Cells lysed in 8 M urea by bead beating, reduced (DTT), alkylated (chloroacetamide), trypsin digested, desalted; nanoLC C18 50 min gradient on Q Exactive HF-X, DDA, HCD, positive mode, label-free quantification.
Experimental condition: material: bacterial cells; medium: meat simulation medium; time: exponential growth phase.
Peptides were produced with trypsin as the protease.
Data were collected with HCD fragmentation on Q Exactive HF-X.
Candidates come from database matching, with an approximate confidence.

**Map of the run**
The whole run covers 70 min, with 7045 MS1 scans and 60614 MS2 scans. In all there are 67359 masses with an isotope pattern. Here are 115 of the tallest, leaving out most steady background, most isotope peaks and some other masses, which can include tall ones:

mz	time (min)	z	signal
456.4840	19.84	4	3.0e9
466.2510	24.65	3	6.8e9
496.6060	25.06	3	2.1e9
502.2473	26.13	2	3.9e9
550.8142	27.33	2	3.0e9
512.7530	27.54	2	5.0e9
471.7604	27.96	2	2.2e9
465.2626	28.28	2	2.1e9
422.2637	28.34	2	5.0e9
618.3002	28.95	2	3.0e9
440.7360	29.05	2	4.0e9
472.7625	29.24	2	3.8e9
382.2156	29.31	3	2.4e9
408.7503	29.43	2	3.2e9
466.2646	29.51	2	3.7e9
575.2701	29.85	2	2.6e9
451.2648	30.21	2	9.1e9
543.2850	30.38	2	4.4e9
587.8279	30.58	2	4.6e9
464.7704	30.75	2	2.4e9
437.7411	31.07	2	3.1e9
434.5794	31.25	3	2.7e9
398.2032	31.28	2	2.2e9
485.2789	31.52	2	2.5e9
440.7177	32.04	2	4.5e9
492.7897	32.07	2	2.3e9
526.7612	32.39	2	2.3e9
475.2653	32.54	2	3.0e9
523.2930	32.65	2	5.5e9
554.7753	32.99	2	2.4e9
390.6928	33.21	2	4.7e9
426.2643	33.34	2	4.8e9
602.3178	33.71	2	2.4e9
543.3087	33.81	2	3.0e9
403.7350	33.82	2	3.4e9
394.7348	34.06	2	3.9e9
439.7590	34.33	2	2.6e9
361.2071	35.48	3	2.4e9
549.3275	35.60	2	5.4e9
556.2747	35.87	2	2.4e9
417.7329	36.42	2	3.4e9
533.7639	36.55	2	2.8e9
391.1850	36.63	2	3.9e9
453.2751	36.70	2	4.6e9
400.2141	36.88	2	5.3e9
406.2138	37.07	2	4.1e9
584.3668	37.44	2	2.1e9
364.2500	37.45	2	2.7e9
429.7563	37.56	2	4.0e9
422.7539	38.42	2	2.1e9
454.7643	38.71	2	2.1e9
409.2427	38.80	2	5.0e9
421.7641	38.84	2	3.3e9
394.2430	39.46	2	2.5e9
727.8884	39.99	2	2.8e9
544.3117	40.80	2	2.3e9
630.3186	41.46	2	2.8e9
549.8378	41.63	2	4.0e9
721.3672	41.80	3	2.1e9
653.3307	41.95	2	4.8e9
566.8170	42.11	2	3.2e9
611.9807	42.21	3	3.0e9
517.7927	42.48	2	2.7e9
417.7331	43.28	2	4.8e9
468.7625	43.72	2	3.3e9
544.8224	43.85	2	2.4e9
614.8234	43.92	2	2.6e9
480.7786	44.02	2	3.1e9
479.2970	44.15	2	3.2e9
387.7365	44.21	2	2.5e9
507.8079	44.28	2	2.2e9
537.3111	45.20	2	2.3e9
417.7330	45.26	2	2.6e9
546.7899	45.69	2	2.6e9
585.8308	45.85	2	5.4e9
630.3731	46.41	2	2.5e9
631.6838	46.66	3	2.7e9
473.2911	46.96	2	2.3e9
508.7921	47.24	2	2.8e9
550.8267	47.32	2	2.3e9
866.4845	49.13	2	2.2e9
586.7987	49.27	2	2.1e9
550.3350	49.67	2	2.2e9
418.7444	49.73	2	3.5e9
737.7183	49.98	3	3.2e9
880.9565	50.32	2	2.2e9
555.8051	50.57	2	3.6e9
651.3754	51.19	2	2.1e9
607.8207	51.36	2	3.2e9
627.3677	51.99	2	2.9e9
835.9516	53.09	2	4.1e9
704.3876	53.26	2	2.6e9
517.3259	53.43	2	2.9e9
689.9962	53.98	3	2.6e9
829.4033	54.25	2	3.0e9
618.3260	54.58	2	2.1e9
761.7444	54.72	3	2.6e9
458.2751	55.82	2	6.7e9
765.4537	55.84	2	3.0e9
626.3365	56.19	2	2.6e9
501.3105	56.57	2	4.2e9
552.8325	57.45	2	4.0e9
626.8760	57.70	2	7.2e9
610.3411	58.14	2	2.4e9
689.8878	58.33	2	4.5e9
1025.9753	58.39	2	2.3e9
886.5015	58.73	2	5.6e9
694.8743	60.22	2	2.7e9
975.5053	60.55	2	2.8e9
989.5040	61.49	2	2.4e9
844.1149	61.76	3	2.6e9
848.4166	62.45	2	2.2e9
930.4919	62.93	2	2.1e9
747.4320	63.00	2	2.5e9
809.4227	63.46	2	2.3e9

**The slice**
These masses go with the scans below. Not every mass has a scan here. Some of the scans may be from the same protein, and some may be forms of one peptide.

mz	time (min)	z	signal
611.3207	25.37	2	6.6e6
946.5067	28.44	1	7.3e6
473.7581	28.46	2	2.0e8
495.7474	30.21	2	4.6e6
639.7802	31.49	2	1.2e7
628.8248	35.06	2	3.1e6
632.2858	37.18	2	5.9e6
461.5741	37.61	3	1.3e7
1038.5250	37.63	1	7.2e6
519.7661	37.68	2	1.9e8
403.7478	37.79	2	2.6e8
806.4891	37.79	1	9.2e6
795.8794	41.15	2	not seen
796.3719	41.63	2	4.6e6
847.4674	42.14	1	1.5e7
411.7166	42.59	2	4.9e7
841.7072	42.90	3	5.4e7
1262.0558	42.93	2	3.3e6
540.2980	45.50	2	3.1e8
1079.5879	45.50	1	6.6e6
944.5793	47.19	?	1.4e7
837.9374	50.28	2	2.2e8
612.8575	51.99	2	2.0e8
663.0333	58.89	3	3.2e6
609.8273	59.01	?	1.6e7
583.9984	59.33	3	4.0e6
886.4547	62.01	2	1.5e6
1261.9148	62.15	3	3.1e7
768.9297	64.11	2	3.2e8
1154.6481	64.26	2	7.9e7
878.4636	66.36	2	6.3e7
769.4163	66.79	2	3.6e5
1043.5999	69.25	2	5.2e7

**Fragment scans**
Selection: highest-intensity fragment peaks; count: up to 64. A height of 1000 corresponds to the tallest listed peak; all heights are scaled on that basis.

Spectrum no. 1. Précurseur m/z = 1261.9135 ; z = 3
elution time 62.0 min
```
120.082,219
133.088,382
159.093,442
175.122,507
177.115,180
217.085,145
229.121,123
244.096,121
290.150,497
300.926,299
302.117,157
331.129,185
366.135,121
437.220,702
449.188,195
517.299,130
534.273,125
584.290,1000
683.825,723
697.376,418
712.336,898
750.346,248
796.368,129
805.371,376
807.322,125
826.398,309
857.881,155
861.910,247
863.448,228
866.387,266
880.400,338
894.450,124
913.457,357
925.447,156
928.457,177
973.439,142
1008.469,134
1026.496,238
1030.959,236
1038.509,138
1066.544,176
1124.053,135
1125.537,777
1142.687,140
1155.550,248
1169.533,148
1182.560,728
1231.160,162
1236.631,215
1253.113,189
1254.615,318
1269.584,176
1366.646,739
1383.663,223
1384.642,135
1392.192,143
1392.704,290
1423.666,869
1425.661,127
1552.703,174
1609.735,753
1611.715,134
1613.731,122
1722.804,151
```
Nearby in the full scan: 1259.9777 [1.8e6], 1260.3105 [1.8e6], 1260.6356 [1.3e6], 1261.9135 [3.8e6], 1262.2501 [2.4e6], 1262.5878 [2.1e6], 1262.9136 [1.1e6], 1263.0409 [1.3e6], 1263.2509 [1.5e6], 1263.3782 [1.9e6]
Best candidate: TDIPEGHIYEVEDNFWDIGEGPSGPDSEIFFDR via the M+1 peak - 98%
Source protein: Alanine--tRNA ligase (alaS, A0ABP2B520)
Peak assignments: 584.290 = y4, 712.336 = y13^2, 1423.666 = y13, 1125.537 = y9, 1609.735 = y15, 1366.646 = y12, 1182.560 = y10, 683.825 = y12^2, 437.220 = y3, 175.122 = y1, 290.150 = y2, 159.093 = immonium W, 697.376 = y5, 805.371 = y15^2, 913.457 = y7, 880.400 = b15^2, 1254.615 = b11, 1155.550 = b10, 750.346 = b7, 861.910 = y16^2, 1026.496 = b9, 1030.959 = b17^2, 863.448 = b8, 1383.663 = b12, 120.082 = immonium F, 449.188 = internal FWD, 1269.584 = y11, 1552.703 = y14, 302.117 = internal WD, 1722.804 = y16, 217.085 = b2, 973.439 = b16^2, 796.368 = y15-H2O^2, 534.273 = internal PEGHI, 229.121 = internal DI, 244.096 = internal GEG

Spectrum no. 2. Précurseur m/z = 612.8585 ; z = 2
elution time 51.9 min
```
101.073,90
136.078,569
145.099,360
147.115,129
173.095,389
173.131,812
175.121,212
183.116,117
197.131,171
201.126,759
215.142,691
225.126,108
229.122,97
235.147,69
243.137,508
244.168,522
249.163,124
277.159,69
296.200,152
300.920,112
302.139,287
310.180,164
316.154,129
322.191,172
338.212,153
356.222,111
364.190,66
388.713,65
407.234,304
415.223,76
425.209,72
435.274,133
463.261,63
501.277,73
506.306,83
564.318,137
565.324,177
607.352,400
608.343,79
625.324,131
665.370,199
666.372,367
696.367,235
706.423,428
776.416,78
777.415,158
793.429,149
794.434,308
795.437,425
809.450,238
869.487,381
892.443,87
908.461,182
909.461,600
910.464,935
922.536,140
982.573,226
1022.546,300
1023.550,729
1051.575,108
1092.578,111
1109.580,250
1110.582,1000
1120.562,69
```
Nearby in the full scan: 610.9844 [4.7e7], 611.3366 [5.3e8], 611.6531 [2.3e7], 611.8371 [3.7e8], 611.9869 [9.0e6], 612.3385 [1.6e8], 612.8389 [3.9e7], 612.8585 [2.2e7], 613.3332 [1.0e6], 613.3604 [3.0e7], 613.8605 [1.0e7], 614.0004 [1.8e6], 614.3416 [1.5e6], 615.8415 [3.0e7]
Best candidate: ELLYVTVYPK - 99%
Source protein: Alanine--tRNA ligase (alaS, A0ABP2B520)
Peak assignments: 215.142 = a2, 136.078 = immonium Y, 244.168 = y2, 243.137 = b2, 706.423 = y6, 607.352 = y5, 869.487 = y7, 407.234 = y3, 982.573 = y8, 338.212 = b3-H2O, 147.115 = y1, 356.222 = b3, 225.126 = b2-H2O, 506.306 = y4, 501.277 = b4-H2O, 364.190 = internal YVT, 463.261 = internal YVTV
Likely co-fragmented peptide: ISLDQTEIFR (2+), giving 175.121 = y1, 201.126 = b2, 322.191 = y2, 435.274 = y3, 564.318 = y4, 665.370 = y5, 793.429 = y6, 908.461 = y7

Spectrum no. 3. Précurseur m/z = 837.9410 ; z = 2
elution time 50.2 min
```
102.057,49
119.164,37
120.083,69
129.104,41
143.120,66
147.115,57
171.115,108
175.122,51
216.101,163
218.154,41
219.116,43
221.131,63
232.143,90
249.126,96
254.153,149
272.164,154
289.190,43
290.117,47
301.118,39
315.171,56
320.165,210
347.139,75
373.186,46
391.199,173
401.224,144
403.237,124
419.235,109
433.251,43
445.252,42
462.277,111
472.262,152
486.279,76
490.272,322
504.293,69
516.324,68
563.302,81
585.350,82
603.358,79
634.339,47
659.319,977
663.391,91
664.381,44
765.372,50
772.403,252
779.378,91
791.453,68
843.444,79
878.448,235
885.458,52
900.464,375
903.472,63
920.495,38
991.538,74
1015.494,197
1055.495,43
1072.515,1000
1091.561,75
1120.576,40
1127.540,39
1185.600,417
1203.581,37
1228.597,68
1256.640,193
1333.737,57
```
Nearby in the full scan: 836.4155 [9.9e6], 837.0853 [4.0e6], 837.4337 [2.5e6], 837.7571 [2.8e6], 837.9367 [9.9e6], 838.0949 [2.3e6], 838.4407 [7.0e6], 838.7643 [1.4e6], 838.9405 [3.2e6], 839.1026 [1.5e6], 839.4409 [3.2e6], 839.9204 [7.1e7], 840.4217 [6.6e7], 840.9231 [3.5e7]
Best candidate: AVTFAIGDGALPSNEGR - 99%
Source protein: Alanine--tRNA ligase (alaS, A0ABP2B520)
Peak assignments: 1072.515 = y11, 659.319 = y6, 1185.600 = y12, 900.464 = y9, 490.272 = b5, 772.403 = y7, 320.165 = internal TFA, 1015.494 = y10, 1256.640 = y13, 272.164 = b3, 472.262 = b5-H2O, 254.153 = b3-H2O, 401.224 = b4-H2O, 462.277 = a5, 419.235 = b4, 171.115 = b2, 249.126 = internal TF, 232.143 = y2, 585.350 = b6-H2O, 603.358 = b6, 843.444 = y8, 120.083 = immonium F, 143.120 = a2, 221.131 = internal TF-CO, 903.472 = b10, 885.458 = b10-H2O, 175.122 = y1, 102.057 = immonium E, 433.251 = internal TFAI, 1055.495 = y11-NH3, 219.116 = internal FA, 301.118 = internal NEG

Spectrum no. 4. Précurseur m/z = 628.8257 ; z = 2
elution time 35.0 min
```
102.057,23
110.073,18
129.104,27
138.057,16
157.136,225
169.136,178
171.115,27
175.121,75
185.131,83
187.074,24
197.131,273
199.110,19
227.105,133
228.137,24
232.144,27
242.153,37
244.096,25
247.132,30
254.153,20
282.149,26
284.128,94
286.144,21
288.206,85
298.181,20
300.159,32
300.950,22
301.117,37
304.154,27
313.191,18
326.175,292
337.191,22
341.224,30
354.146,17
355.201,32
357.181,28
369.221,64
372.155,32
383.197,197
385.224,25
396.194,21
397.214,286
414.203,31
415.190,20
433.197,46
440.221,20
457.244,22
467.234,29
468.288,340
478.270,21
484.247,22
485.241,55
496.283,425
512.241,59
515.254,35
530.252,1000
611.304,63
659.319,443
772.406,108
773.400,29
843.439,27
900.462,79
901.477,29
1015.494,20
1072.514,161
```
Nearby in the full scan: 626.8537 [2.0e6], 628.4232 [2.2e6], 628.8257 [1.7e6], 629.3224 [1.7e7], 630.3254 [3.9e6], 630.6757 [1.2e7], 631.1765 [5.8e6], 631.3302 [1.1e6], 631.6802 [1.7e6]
Relative to scan 3, this peptide measures about 418.23 Da lighter. Recurring here: that scan's y1, y2, y6, y7, y8, y9, y10 and y11. Shifted by that mass: scan 3's b6 to 185.131 (b2 here), b10 to 485.241 (b6 here).
Best candidate: AIGDGALPSNEGR - 99%
Source protein: Alanine--tRNA ligase (alaS, A0ABP2B520)
Peak assignments: 659.319 = y6, 157.136 = a2, 1072.514 = y11, 772.406 = y7, 185.131 = b2, 900.462 = y9, 175.121 = y1, 369.221 = internal ALPS, 485.241 = b6, 242.153 = b3, 301.117 = internal NEG, 414.203 = b5, 467.234 = b6-H2O, 357.181 = b4, 232.144 = y2, 843.439 = y8, 244.096 = internal DGA, 102.057 = immonium E, 457.244 = a6, 286.144 = internal IGD, 396.194 = b5-H2O, 1015.494 = y10, 298.181 = internal LPS

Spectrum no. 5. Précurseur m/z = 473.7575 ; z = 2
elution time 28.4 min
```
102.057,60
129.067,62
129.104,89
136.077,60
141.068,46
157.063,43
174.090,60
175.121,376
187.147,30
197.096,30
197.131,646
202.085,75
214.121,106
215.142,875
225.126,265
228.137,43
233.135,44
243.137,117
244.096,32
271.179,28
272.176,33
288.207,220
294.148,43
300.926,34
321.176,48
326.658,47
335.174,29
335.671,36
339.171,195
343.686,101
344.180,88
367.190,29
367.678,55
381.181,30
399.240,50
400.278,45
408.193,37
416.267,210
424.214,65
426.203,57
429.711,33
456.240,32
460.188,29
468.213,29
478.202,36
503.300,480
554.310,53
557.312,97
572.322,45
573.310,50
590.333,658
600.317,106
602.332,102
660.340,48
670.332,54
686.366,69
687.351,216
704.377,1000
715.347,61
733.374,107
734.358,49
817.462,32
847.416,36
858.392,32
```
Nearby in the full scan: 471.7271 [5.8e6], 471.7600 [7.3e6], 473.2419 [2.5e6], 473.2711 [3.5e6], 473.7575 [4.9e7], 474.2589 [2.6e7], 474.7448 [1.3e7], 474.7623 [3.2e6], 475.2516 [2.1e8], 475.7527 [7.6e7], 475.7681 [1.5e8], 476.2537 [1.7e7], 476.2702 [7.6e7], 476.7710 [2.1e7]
Best candidate: ELNSSQIR - 99%
Source protein: Alanine--tRNA ligase (alaS, A0ABP2B520)
Peak assignments: 704.377 = y6, 215.142 = a2, 590.333 = y5, 503.300 = y4, 175.121 = y1, 225.126 = b2-H2O, 288.207 = y2, 687.351 = y6-NH3, 416.267 = y3, 339.171 = b3-H2O, 243.137 = b2, 343.686 = y6-H2O^2, 344.180 = y6-NH3^2, 202.085 = internal NS, 686.366 = y6-H2O, 174.090 = internal NS-CO, 102.057 = a1, 426.203 = b4-H2O, 399.240 = y3-NH3, 573.310 = y5-NH3, 572.322 = y5-H2O, 228.137 = internal LN, 817.462 = y7, 271.179 = y2-NH3

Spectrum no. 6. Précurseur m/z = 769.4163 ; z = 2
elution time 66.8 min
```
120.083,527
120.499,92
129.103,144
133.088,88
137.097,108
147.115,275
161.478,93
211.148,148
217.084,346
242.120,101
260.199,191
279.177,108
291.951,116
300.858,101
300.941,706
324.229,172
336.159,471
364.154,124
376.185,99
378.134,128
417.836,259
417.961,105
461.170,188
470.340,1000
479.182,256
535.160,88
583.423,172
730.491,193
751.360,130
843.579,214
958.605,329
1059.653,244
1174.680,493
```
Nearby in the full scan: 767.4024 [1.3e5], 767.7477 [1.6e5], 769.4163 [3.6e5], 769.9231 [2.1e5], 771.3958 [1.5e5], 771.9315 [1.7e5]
Best candidate: TN(deam)FDTDLFLPIIK - 98%
Source protein: Alanine--tRNA ligase (alaS, A0ABP2B520)
Peak assignments: 470.340 = y4, 120.083 = immonium F, 1174.680 = y10, 336.159 = a3, 217.084 = b2, 958.605 = y8, 147.115 = y1, 479.182 = b4, 1059.653 = y9, 843.579 = y7, 730.491 = y6, 260.199 = y2, 461.170 = b4-H2O, 324.229 = internal LPI, 583.423 = y5, 211.148 = internal LP, 129.103 = y1-H2O, 378.134 = internal N(deam)FD, 364.154 = b3

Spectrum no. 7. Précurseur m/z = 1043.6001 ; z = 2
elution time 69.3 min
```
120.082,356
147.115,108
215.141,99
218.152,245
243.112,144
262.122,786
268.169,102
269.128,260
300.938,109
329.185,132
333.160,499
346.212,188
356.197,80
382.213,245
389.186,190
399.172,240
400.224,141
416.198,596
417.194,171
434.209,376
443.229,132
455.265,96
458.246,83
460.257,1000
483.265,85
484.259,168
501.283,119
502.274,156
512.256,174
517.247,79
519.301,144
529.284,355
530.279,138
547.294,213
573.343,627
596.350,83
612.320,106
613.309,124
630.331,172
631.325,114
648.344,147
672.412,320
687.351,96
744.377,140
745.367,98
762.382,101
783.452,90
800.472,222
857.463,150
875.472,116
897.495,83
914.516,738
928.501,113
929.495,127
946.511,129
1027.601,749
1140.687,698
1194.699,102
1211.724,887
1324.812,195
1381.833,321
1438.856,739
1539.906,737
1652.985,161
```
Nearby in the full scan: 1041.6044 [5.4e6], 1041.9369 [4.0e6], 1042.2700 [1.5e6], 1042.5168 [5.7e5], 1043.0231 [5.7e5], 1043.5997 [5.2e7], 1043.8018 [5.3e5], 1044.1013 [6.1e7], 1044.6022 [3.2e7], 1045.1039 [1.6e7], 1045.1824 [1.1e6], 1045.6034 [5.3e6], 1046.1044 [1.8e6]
Best candidate: FNATLTGGLALLNQVINQAK - 99%
Source protein: Alanine--tRNA ligase (alaS, A0ABP2B520)
Peak assignments: 460.257 = y4, 1211.724 = y11, 262.122 = b2, 1027.601 = y9, 1438.856 = y14, 914.516 = y8, 1539.906 = y15, 1140.687 = y10, 573.343 = y5, 416.198 = b4-H2O, 333.160 = b3, 434.209 = b4, 120.082 = immonium F, 529.284 = b5-H2O, 1381.833 = y13, 672.412 = y6, 218.152 = y2, 800.472 = y7, 547.294 = b5, 1324.812 = y12, 346.212 = y3, 630.331 = b6-H2O, 1652.985 = y16, 857.463 = b9-H2O, 648.344 = b6, 519.301 = a5, 243.112 = internal NQ, 400.224 = internal NATL, 744.377 = b8-H2O, 329.185 = y3-NH3, 443.229 = y4-NH3, 946.511 = b10, 875.472 = b9, 928.501 = b10-H2O, 147.115 = y1, 1194.699 = y11-NH3, 762.382 = b8, 215.141 = internal TL, 745.367 = b8-NH3, 455.265 = internal LNQV, 687.351 = b7-H2O, 783.452 = y7-NH3, 897.495 = y8-NH3, 356.197 = internal LNQ

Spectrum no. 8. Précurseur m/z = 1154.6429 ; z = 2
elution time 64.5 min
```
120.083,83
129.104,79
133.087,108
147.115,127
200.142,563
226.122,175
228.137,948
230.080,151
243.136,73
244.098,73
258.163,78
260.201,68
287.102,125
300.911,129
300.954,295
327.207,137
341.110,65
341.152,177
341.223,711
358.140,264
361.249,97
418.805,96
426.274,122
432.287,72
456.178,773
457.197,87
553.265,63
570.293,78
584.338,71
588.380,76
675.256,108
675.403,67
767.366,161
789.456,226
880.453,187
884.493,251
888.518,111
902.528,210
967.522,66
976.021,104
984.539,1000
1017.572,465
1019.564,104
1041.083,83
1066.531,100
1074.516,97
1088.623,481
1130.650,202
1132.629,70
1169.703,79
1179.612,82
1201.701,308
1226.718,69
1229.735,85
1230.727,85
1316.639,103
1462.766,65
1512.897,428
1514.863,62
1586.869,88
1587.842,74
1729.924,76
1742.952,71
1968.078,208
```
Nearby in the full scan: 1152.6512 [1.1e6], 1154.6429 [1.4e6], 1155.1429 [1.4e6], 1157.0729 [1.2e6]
Best candidate: NLIPQDDPTLLWINSGVATLK - 99%
Source protein: Alanine--tRNA ligase (alaS, A0ABP2B520)
Peak assignments: 984.539 = y18^2, 228.137 = b2, 456.178 = internal PQDD, 341.223 = b3, 200.142 = a2, 1088.623 = y10, 1512.897 = y14, 1201.701 = y11, 789.456 = y8, 1968.078 = y18, 341.152 = internal PQD, 226.122 = internal PQ, 147.115 = y1, 976.021 = y18-NH3^2, 361.249 = y3, 1041.083 = y19^2, 129.104 = y1-H2O, 588.380 = y6, 244.098 = internal QD, 432.287 = y4, 1742.952 = y16, 260.201 = y2

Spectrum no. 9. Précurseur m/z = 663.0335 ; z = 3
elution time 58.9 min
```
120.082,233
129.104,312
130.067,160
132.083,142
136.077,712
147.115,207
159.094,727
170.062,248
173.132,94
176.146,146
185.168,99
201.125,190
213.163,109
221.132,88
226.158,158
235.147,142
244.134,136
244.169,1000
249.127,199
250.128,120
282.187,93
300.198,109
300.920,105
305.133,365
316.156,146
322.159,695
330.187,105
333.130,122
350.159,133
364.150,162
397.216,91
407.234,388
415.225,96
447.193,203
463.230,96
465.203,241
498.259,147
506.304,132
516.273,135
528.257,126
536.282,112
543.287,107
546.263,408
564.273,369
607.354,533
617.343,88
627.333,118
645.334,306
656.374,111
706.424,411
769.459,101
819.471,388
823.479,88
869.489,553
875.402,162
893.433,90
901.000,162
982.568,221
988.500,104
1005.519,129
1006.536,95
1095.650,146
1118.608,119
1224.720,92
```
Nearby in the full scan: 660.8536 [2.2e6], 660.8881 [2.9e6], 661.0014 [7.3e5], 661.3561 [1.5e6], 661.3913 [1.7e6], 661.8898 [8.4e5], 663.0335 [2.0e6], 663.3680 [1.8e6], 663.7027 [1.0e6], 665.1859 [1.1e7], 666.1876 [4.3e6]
Against scan 2, the neutral mass is about 762.38 Da heavier. The peaks in common include that scan's y1, y2, y3, y4, y5, y6, y7 and y8. Moved by the same mass: scan 2's b2 to 1005.519 (b8 here), b3 to 1118.608 (b9 here).
Best candidate: WYGLDKELLYVTVYPK - 99%
Source protein: Alanine--tRNA ligase (alaS, A0ABP2B520)
Peak assignments: 244.169 = y2, 159.094 = immonium W, 136.077 = immonium Y, 322.159 = a2, 869.489 = y7, 607.354 = y5, 706.424 = y6, 407.234 = y3, 819.471 = y14^2, 129.104 = y1-H2O, 982.568 = y8, 147.115 = y1, 201.125 = internal VT, 901.000 = y15^2, 875.402 = b7-NH3, 226.158 = y2-H2O, 1095.650 = y9, 244.134 = internal DK, 350.159 = b2, 506.304 = y4, 1005.519 = b8, 1118.608 = b9, 300.198 = internal VTV, 988.500 = b8-NH3, 173.132 = internal VT-CO, 282.187 = internal VTV-H2O, 1224.720 = y10

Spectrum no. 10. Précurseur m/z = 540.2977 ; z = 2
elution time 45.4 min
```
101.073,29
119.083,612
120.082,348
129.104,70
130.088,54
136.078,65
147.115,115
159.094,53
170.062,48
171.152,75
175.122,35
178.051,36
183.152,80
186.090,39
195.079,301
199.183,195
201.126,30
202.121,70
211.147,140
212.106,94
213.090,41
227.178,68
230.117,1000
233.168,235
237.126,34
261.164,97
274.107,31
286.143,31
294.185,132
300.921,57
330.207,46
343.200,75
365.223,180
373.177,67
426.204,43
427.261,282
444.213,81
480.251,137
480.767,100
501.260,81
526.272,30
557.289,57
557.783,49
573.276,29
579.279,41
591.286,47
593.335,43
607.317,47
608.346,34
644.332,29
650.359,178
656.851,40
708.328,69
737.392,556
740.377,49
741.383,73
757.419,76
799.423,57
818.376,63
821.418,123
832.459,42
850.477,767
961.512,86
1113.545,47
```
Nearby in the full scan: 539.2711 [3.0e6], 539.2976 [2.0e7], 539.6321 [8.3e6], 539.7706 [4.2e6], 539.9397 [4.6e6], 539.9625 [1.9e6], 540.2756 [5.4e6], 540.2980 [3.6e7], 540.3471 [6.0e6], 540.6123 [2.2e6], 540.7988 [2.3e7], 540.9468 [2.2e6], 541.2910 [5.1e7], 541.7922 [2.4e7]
Best candidate: TQLSGIDAFK - 99%
Source protein: Alanine--tRNA ligase (alaS, A0ABP2B520)
Peak assignments: 230.117 = b2, 850.477 = y8, 737.392 = y7, 120.082 = immonium F, 365.223 = y3, 650.359 = y6, 480.251 = y4, 294.185 = y2, 147.115 = y1, 480.767 = y9-H2O^2, 212.106 = b2-H2O, 961.512 = y9-NH3, 343.200 = b3, 202.121 = a2, 129.104 = y1-H2O, 373.177 = internal SGID, 130.088 = y1-NH3, 593.335 = y5, 832.459 = y8-H2O, 213.090 = b2-NH3, 286.143 = internal GID, 201.126 = internal LS, 101.073 = immonium Q

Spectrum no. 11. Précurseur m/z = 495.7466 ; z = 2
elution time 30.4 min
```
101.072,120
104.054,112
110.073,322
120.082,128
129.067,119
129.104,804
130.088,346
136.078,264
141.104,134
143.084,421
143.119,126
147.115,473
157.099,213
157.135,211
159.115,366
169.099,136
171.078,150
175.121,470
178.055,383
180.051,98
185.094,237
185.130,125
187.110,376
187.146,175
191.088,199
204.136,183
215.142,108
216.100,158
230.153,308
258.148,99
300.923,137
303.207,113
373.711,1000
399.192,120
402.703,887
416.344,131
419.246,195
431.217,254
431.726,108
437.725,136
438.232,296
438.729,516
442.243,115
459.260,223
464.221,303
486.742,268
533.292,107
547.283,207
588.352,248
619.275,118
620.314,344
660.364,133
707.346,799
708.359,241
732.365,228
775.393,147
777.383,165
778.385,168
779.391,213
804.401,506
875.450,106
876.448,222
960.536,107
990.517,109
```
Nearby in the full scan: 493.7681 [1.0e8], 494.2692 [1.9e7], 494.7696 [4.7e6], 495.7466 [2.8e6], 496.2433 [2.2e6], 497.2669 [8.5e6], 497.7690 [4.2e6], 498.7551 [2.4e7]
Best candidate: TNDIEN(deam)VGK - 85%
Source protein: Alanine--tRNA ligase (alaS, A0ABP2B520)
Peak assignments: 129.104 = y1-H2O, 147.115 = y1, 187.110 = y2-NH3, 130.088 = y1-NH3, 486.742 = p-H2O^2, 547.283 = y5, 204.136 = y2, 216.100 = b2, 775.393 = y7, 660.364 = y6, 303.207 = y3

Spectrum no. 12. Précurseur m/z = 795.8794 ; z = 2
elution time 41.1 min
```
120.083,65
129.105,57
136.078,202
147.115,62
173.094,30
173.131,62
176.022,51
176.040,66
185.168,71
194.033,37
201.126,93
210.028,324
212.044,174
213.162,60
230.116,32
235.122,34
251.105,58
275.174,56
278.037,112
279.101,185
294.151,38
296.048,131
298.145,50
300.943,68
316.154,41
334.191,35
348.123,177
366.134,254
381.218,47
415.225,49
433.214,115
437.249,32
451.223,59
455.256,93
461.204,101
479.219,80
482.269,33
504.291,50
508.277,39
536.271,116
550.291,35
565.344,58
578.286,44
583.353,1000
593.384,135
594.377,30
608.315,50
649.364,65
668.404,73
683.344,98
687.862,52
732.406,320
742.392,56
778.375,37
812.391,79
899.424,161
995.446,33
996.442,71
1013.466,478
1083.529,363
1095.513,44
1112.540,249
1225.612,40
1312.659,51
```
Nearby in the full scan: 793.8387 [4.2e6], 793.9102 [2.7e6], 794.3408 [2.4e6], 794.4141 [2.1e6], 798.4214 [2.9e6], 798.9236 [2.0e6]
Best candidate: YDSLVNSESNTSFK - 99%
Source protein: Alanine--tRNA ligase (alaS, A0ABP2B520)
Peak assignments: 1013.466 = y9, 366.134 = b3, 1112.540 = y10, 136.078 = immonium Y, 279.101 = b2, 348.123 = b3-H2O, 899.424 = y8, 461.204 = b4-H2O, 683.344 = y6, 479.219 = b4, 812.391 = y7, 996.442 = y9-NH3, 120.083 = immonium F, 147.115 = y1, 451.223 = a4, 251.105 = a2, 129.105 = y1-H2O, 1312.659 = y12, 298.145 = internal DSL-H2O, 415.225 = internal DSLV, 381.218 = y3, 578.286 = b5, 1095.513 = y10-NH3, 316.154 = internal DSL, 1225.612 = y11, 550.291 = a5, 995.446 = b9, 482.269 = y4

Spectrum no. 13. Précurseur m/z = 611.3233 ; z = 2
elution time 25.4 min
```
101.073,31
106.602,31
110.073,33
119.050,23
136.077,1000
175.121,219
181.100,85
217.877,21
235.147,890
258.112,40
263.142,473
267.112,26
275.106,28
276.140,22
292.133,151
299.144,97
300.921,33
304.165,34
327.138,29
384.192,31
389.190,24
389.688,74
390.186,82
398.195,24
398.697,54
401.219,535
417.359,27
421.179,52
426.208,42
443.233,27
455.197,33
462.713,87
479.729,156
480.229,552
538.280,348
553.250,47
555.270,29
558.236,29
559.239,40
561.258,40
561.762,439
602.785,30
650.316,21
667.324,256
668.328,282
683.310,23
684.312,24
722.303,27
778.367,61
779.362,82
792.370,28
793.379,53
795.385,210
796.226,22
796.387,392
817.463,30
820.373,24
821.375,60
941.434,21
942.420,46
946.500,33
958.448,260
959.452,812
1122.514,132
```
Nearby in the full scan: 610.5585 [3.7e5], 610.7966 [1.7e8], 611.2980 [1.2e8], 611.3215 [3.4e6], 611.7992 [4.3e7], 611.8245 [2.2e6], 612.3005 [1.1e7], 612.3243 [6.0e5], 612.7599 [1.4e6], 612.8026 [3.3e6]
Best candidate: M(ox)KELNSSQIR - 85%
Source protein: Alanine--tRNA ligase (alaS, A0ABP2B520)
Peak assignments: 175.121 = y1, 946.500 = y8, 817.463 = y7, 276.140 = b2

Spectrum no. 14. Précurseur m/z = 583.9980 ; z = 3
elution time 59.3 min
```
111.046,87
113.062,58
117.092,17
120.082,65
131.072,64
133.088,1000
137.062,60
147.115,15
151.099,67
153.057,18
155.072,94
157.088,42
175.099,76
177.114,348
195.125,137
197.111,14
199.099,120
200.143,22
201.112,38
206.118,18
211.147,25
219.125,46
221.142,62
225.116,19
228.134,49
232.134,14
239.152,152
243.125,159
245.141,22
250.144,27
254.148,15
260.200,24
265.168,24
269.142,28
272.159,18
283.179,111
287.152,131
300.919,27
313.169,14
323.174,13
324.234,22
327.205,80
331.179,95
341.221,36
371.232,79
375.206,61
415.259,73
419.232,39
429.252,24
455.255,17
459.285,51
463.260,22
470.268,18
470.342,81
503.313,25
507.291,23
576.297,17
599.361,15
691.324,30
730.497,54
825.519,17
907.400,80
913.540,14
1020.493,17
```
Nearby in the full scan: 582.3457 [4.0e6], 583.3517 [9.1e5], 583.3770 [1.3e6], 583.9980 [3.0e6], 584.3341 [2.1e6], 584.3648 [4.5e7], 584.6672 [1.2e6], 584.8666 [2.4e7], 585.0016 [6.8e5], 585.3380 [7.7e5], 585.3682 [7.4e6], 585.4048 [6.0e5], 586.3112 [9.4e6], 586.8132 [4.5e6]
Relative to scan 6, this peptide measures about 212.15 Da heavier. The peaks in common include scan 6's y1, y2, y4 and y6. Moved by the same mass: scan 6's b3 to 576.297 (b5 here), b4 to 691.324 (b6 here).
Best candidate: GRTNFDTDLFLPIIK - 90%
Source protein: Alanine--tRNA ligase (alaS, A0ABP2B520)
Peak assignments: 470.342 = y4, 907.400 = b8, 120.082 = immonium F, 730.497 = y6, 691.324 = b6, 260.200 = y2, 576.297 = b5, 1020.493 = b9, 147.115 = y1

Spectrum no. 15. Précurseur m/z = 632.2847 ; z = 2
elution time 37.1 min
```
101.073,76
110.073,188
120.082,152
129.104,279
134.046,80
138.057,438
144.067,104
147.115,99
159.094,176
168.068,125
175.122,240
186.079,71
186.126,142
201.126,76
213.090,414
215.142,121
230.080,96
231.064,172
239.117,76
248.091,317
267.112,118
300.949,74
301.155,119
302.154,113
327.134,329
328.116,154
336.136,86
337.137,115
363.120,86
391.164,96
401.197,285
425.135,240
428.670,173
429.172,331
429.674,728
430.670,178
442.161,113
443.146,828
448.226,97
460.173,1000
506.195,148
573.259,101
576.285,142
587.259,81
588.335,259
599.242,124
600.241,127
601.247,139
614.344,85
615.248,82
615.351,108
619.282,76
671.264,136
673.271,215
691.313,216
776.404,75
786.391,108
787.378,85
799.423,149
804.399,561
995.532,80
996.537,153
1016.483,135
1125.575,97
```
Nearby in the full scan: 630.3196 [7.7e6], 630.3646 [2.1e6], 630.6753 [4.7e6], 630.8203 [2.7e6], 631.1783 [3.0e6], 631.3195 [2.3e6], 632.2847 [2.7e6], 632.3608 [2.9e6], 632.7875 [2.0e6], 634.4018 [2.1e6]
Best candidate: GKDFQDLPDND - 99%
Source protein: Alanine--tRNA ligase (alaS, A0ABP2B520)
Peak assignments: 460.173 = y4, 443.146 = y4-NH3, 804.399 = b7, 327.134 = internal PDN, 248.091 = y2, 691.313 = b6, 231.064 = y2-NH3, 120.082 = immonium F, 506.195 = internal DFQD, 186.126 = b2, 576.285 = b5, 671.264 = y6-NH3, 1016.483 = b9, 301.155 = b3, 442.161 = y4-H2O, 786.391 = b7-H2O, 573.259 = y5, 448.226 = b4, 230.080 = y2-H2O, 391.164 = internal DFQ, 363.120 = y3, 787.378 = b7-NH3, 134.046 = y1, 101.073 = immonium Q, 776.404 = a7

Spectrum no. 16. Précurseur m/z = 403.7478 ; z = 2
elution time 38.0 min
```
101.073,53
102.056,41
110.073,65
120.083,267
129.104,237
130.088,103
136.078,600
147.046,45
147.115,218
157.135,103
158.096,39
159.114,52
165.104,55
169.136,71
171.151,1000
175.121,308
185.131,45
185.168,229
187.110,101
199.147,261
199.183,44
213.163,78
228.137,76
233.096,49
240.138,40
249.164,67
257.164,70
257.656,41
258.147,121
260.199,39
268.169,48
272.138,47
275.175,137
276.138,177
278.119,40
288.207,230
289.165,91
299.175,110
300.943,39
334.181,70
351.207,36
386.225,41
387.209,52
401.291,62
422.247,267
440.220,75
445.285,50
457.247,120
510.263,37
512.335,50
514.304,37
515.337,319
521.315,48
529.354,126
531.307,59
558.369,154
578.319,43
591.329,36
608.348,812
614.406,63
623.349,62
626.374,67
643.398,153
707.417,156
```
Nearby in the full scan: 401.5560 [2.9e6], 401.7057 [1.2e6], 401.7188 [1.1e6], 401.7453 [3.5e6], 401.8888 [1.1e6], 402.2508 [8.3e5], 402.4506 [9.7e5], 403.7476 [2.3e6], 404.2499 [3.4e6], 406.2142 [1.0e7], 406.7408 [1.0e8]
Best candidate: VVSVFQK - 99%
Source protein: Alanine--tRNA ligase (alaS, A0ABP2B520)
Peak assignments: 171.151 = a2, 608.348 = y5, 120.083 = immonium F, 422.247 = y3, 199.147 = b2, 129.104 = y1-H2O, 147.115 = y1, 276.138 = internal FQ, 707.417 = y6, 275.175 = y2, 258.147 = y2-NH3, 130.088 = y1-NH3, 187.110 = internal VS, 334.181 = internal SVF, 257.164 = y2-H2O, 101.073 = immonium Q, 159.114 = internal VS-CO, 521.315 = y4, 268.169 = b3-H2O

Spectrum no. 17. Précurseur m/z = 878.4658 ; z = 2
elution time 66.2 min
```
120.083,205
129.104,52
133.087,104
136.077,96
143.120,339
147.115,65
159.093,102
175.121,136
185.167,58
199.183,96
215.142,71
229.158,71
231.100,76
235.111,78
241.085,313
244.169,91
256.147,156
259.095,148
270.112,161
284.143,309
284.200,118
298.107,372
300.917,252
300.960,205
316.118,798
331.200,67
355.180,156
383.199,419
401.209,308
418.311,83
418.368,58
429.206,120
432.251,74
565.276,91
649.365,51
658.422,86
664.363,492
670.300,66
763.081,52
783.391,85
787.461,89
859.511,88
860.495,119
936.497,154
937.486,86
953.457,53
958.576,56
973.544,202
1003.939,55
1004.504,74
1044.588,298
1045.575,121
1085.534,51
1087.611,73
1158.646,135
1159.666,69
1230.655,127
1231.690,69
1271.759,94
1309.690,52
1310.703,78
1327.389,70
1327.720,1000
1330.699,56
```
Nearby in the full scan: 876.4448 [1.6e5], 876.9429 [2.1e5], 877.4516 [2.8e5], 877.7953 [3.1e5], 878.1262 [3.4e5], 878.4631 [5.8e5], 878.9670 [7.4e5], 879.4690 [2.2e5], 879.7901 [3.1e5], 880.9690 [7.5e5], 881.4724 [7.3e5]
Best candidate: EEGIPWAWELLTSPK - 99%
Source protein: Alanine--tRNA ligase (alaS, A0ABP2B520)
Peak assignments: 1327.720 = y11, 316.118 = b3, 664.363 = y11^2, 298.107 = b3-H2O, 241.085 = b2-H2O, 284.143 = internal PW, 401.209 = a4, 1044.588 = y9, 973.544 = y8, 355.180 = internal PWA, 256.147 = internal PW-CO, 259.095 = b2, 1230.655 = y10, 429.206 = b4, 159.093 = immonium W, 244.169 = y2, 787.461 = y7, 658.422 = y6, 783.391 = internal PWAWEL, 1310.703 = y11-NH3, 231.100 = a2, 432.251 = y4, 215.142 = internal LT, 331.200 = y3, 147.115 = y1, 1309.690 = y11-H2O, 129.104 = y1-H2O

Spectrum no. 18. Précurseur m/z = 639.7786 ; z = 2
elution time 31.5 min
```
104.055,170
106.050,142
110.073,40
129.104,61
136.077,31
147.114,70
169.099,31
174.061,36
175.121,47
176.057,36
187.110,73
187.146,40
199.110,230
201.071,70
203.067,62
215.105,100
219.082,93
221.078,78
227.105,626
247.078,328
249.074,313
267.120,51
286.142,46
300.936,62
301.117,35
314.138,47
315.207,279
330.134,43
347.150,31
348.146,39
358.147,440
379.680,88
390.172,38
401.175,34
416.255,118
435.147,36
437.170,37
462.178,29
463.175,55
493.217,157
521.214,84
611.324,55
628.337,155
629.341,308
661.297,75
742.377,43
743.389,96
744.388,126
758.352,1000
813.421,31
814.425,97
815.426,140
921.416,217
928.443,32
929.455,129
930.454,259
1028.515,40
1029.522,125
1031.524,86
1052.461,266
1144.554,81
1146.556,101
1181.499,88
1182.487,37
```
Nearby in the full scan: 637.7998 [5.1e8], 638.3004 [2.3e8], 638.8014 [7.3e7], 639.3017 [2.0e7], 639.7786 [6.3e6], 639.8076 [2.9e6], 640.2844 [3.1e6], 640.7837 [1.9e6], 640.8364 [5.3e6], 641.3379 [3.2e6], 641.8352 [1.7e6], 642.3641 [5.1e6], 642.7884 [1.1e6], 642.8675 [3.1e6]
Best candidate: PEMYPGGENER - 99%
Source protein: Alanine--tRNA ligase (alaS, A0ABP2B520)
Peak assignments: 758.352 = y7, 227.105 = b2, 358.147 = b3, 1052.461 = y9, 199.110 = a2, 921.416 = y8, 104.055 = immonium M, 493.217 = a4, 379.680 = y7^2, 1181.499 = y10, 521.214 = b4, 661.297 = y6, 175.121 = y1, 301.117 = internal GEN, 136.077 = immonium Y

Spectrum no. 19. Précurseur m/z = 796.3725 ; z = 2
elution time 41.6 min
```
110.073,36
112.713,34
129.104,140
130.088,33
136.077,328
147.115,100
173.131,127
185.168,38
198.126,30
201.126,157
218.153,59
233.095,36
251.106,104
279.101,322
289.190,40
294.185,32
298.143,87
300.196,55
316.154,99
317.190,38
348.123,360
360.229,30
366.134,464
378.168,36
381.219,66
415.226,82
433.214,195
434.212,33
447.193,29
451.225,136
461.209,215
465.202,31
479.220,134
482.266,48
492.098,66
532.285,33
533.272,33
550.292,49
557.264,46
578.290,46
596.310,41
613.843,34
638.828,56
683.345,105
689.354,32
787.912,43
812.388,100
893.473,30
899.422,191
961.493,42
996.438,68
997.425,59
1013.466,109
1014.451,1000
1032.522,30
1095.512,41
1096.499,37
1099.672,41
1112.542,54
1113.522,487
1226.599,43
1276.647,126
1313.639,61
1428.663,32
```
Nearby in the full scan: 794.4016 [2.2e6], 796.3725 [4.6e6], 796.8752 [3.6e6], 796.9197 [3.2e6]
Relative to scan 12, this peptide measures about 0.99 Da heavier. Shared peaks include scan 12's b4, b5, y1, y3, y4, y6, y7 and y8. Moved by the same mass: scan 12's y9 to 1014.451, y10 to 1113.522, y11 to 1226.599, y12 to 1313.639.
Best candidate: YDSLVN(deam)SESNTSFK - 99%
Source protein: Alanine--tRNA ligase (alaS, A0ABP2B520)
Peak assignments: 1014.451 = y9, 1113.522 = y10, 366.134 = b3, 348.123 = b3-H2O, 136.077 = immonium Y, 279.101 = b2, 461.209 = b4-H2O, 899.422 = y8, 201.126 = internal SL, 129.104 = y1-H2O, 451.225 = a4, 479.220 = b4, 173.131 = internal SL-CO, 683.345 = y6, 251.106 = a2, 147.115 = y1, 812.388 = y7, 316.154 = internal DSL, 298.143 = internal DSL-H2O, 415.226 = internal DSLV, 996.438 = y9-H2O, 381.219 = y3, 1313.639 = y12, 997.425 = y9-NH3, 300.196 = internal SLV, 550.292 = a5, 482.266 = y4, 557.264 = y10^2, 578.290 = b5, 1226.599 = y11, 1095.512 = y10-H2O, 596.310 = y5, 1096.499 = y10-NH3, 130.088 = y1-NH3, 294.185 = y2, 1428.663 = y13

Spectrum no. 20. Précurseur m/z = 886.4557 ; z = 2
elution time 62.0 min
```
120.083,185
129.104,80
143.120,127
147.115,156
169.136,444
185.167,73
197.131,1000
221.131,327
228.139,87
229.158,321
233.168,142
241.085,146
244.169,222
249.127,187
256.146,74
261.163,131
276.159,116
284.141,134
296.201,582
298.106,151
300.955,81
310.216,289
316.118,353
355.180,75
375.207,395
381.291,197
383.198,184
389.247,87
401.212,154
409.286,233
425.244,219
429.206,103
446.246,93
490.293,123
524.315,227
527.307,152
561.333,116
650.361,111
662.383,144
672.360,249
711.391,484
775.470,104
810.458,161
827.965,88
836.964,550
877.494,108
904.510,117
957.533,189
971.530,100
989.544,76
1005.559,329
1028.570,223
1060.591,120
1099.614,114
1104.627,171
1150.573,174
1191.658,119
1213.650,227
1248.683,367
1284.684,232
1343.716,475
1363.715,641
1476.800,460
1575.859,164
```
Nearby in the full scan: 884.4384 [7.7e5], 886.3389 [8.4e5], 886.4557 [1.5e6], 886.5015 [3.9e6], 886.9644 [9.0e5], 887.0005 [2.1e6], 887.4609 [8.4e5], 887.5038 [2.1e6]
Best candidate: not identified

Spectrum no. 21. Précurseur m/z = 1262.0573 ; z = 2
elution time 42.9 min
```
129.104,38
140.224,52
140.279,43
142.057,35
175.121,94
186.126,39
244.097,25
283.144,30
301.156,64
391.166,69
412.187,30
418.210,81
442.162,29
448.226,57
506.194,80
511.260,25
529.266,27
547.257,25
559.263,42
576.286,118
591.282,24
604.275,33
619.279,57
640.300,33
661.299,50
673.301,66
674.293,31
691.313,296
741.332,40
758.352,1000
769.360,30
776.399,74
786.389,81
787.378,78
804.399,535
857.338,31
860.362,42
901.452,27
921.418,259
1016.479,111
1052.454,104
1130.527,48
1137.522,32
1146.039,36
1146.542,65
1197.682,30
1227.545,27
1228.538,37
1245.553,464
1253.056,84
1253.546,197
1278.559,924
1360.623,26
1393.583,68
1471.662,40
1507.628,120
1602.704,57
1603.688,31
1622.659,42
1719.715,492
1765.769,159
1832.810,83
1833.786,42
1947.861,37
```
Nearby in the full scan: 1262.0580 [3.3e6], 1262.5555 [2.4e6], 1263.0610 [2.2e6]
Relative to scan 18, the neutral mass is about 1244.56 Da heavier. Shared peaks include scan 18's y1, y6, y7, y8 and y9. Moved by the same mass: scan 18's b2 to 1471.662 (b13 here), b3 to 1602.704 (b14 here), b4 to 1765.769 (b15 here).
Best candidate: GKDFQDLPDNDPEMYPGGENER - 99%
Source protein: Alanine--tRNA ligase (alaS, A0ABP2B520)
Peak assignments: 758.352 = y7, 1278.559 = y11, 804.399 = b7, 1719.715 = y15, 1245.553 = b11, 691.313 = b6, 921.418 = y8, 1253.546 = p-NH3^2, 1765.769 = b15, 1507.628 = y13, 576.286 = b5, 1016.479 = b9, 1052.454 = y9, 175.121 = y1, 1253.056 = p-H2O^2, 1832.810 = y16, 418.210 = y3, 786.389 = b7-H2O, 506.194 = internal DFQD, 787.378 = b7-NH3, 776.399 = a7, 391.166 = internal DFQ, 1393.583 = y12, 673.301 = b6-H2O, 301.156 = b3, 1602.704 = b14, 448.226 = b4, 661.299 = y6, 1130.527 = b10, 860.362 = y15^2, 559.263 = b5-NH3, 1622.659 = y14, 1471.662 = b13, 741.332 = y7-NH3, 186.126 = b2, 1228.538 = b11-NH3, 604.275 = y5, 674.293 = b6-NH3, 283.144 = b3-H2O, 442.162 = internal PDND, 901.452 = b8, 1227.545 = b11-H2O, 244.097 = internal QD, 547.257 = y4

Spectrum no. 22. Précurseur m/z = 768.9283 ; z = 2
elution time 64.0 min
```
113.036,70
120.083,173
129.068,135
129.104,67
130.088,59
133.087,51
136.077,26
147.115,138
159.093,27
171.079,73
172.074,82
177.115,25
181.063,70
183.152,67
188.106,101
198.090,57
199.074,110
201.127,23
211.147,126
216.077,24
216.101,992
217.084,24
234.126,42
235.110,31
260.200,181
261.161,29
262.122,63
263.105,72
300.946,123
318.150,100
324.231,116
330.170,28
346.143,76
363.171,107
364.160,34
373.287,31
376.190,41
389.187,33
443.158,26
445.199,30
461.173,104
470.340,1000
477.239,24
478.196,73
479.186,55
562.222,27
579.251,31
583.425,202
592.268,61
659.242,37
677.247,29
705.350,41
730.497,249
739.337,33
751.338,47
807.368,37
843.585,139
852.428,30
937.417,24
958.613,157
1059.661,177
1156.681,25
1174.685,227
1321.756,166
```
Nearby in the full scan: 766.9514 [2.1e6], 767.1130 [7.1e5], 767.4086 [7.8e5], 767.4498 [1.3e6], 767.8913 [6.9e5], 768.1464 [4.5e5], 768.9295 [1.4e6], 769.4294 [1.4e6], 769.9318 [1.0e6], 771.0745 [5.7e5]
Compared with scan 6, the neutral mass is about 0.98 Da lighter. The peaks in common include scan 6's y2, y4, y5, y6, y7, y8, y9 and y10. Moved by the same mass: scan 6's b3 to 363.171, b4 to 478.196.
Best candidate: TNFDTDLFLPIIK - 99%
Source protein: Alanine--tRNA ligase (alaS, A0ABP2B520)
Peak assignments: 470.340 = y4, 216.101 = b2, 730.497 = y6, 1174.685 = y10, 583.425 = y5, 260.200 = y2, 1059.661 = y9, 120.083 = immonium F, 1321.756 = y11, 958.613 = y8, 843.585 = y7, 147.115 = y1, 211.147 = internal LP, 324.231 = internal LPI, 199.074 = b2-NH3, 363.171 = b3, 461.173 = b4-NH3, 188.106 = a2, 346.143 = b3-NH3, 478.196 = b4, 263.105 = internal FD, 129.104 = y1-H2O, 183.152 = internal LP-CO, 262.122 = internal NF, 130.088 = y1-NH3, 198.090 = b2-H2O, 479.186 = internal FDTD, 234.126 = internal NF-CO, 376.190 = internal DLF, 807.368 = b7, 373.287 = y3, 579.251 = b5, 235.110 = internal FD-CO, 445.199 = internal DTDL, 677.247 = b6-NH3, 261.161 = internal LF, 330.170 = internal TDL, 562.222 = b5-NH3, 1156.681 = y10-H2O, 937.417 = b8-NH3, 477.239 = internal TDLF, 217.084 = internal DT

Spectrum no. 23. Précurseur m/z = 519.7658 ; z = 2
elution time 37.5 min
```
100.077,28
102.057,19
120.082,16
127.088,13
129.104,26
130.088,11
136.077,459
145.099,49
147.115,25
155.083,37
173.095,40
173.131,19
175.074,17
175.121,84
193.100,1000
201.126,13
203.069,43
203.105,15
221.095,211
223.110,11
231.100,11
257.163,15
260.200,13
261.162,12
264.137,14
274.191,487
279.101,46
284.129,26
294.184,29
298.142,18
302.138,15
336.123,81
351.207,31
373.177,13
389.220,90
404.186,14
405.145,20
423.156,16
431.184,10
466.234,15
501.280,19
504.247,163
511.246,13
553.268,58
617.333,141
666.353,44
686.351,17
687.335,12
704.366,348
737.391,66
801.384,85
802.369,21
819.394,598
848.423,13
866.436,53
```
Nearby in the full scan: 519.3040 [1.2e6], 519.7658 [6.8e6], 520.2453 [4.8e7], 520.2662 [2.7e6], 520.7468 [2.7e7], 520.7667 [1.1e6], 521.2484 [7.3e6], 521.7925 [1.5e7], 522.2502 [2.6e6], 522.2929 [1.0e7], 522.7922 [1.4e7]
Best candidate: ATEALSDGFK - 90%
Source protein: Alanine--tRNA ligase (alaS, A0ABP2B520)
Peak assignments: 737.391 = y7, 553.268 = y5, 866.436 = y8, 145.099 = a2, 666.353 = y6, 173.095 = b2, 155.083 = b2-H2O, 351.207 = y3, 294.184 = y2, 284.129 = b3-H2O, 129.104 = y1-H2O, 147.115 = y1, 102.057 = immonium E, 120.082 = immonium F, 302.138 = b3, 466.234 = y4, 511.246 = p-NH3^2, 848.423 = y8-H2O, 373.177 = b4, 130.088 = y1-NH3
Likely co-fragmented peptide: GYDSLDDVR (2+), giving 175.121 = y1, 221.095 = b2, 274.191 = y2, 336.123 = b3, 389.220 = y3, 423.156 = b4, 504.247 = y4, 617.333 = y5, 704.366 = y6, 819.394 = y7

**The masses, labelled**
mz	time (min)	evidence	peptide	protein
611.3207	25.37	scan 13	M(ox)KELNSSQIR	alaS
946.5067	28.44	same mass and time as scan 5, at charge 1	ELNSSQIR	alaS
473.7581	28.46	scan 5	ELNSSQIR	alaS
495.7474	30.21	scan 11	TNDIEN(deam)VGK	alaS
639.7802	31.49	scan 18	PEMYPGGENER	alaS
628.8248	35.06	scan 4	AIGDGALPSNEGR	alaS
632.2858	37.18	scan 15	GKDFQDLPDND	alaS
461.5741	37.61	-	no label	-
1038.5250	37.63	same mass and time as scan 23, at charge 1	ATEALSDGFK	alaS
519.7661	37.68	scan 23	ATEALSDGFK	alaS
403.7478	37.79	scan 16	VVSVFQK	alaS
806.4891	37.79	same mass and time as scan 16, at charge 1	VVSVFQK	alaS
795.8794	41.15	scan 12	YDSLVNSESNTSFK	alaS
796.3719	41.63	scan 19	YDSLVN(deam)SESNTSFK	alaS
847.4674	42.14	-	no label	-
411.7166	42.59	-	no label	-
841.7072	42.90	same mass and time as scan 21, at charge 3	GKDFQDLPDNDPEMYPGGENER	alaS
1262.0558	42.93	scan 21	GKDFQDLPDNDPEMYPGGENER	alaS
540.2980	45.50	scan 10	TQLSGIDAFK	alaS
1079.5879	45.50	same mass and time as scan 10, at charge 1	TQLSGIDAFK	alaS
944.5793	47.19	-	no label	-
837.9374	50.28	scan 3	AVTFAIGDGALPSNEGR	alaS
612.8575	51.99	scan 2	ELLYVTVYPK	alaS
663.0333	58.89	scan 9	WYGLDKELLYVTVYPK	alaS
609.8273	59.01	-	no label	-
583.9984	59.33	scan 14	GRTNFDTDLFLPIIK	alaS
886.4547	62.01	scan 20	no label	-
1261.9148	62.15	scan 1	TDIPEGHIYEVEDNFWDIGEGPSGPDSEIFFDR via the M+1 peak	alaS
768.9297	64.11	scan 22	TNFDTDLFLPIIK	alaS
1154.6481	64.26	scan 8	NLIPQDDPTLLWINSGVATLK	alaS
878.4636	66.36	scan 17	EEGIPWAWELLTSPK	alaS
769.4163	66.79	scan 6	TN(deam)FDTDLFLPIIK	alaS
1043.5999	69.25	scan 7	FNATLTGGLALLNQVINQAK	alaS

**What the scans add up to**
- Scans 1, 2, 3, 4, 5, 6, 7, 8, 9, 10, 11, 12, 13, 14, 15, 16, 17, 18, 19, 21, 22 and 23: 20 peptides of Alanine--tRNA ligase (alaS, A0ABP2B520). These scans cover residues 1-10, 29-49, 72-80, 102-132, 144-198, 239-284, 292-308, 369-388 and 393-402 of its 893 residues.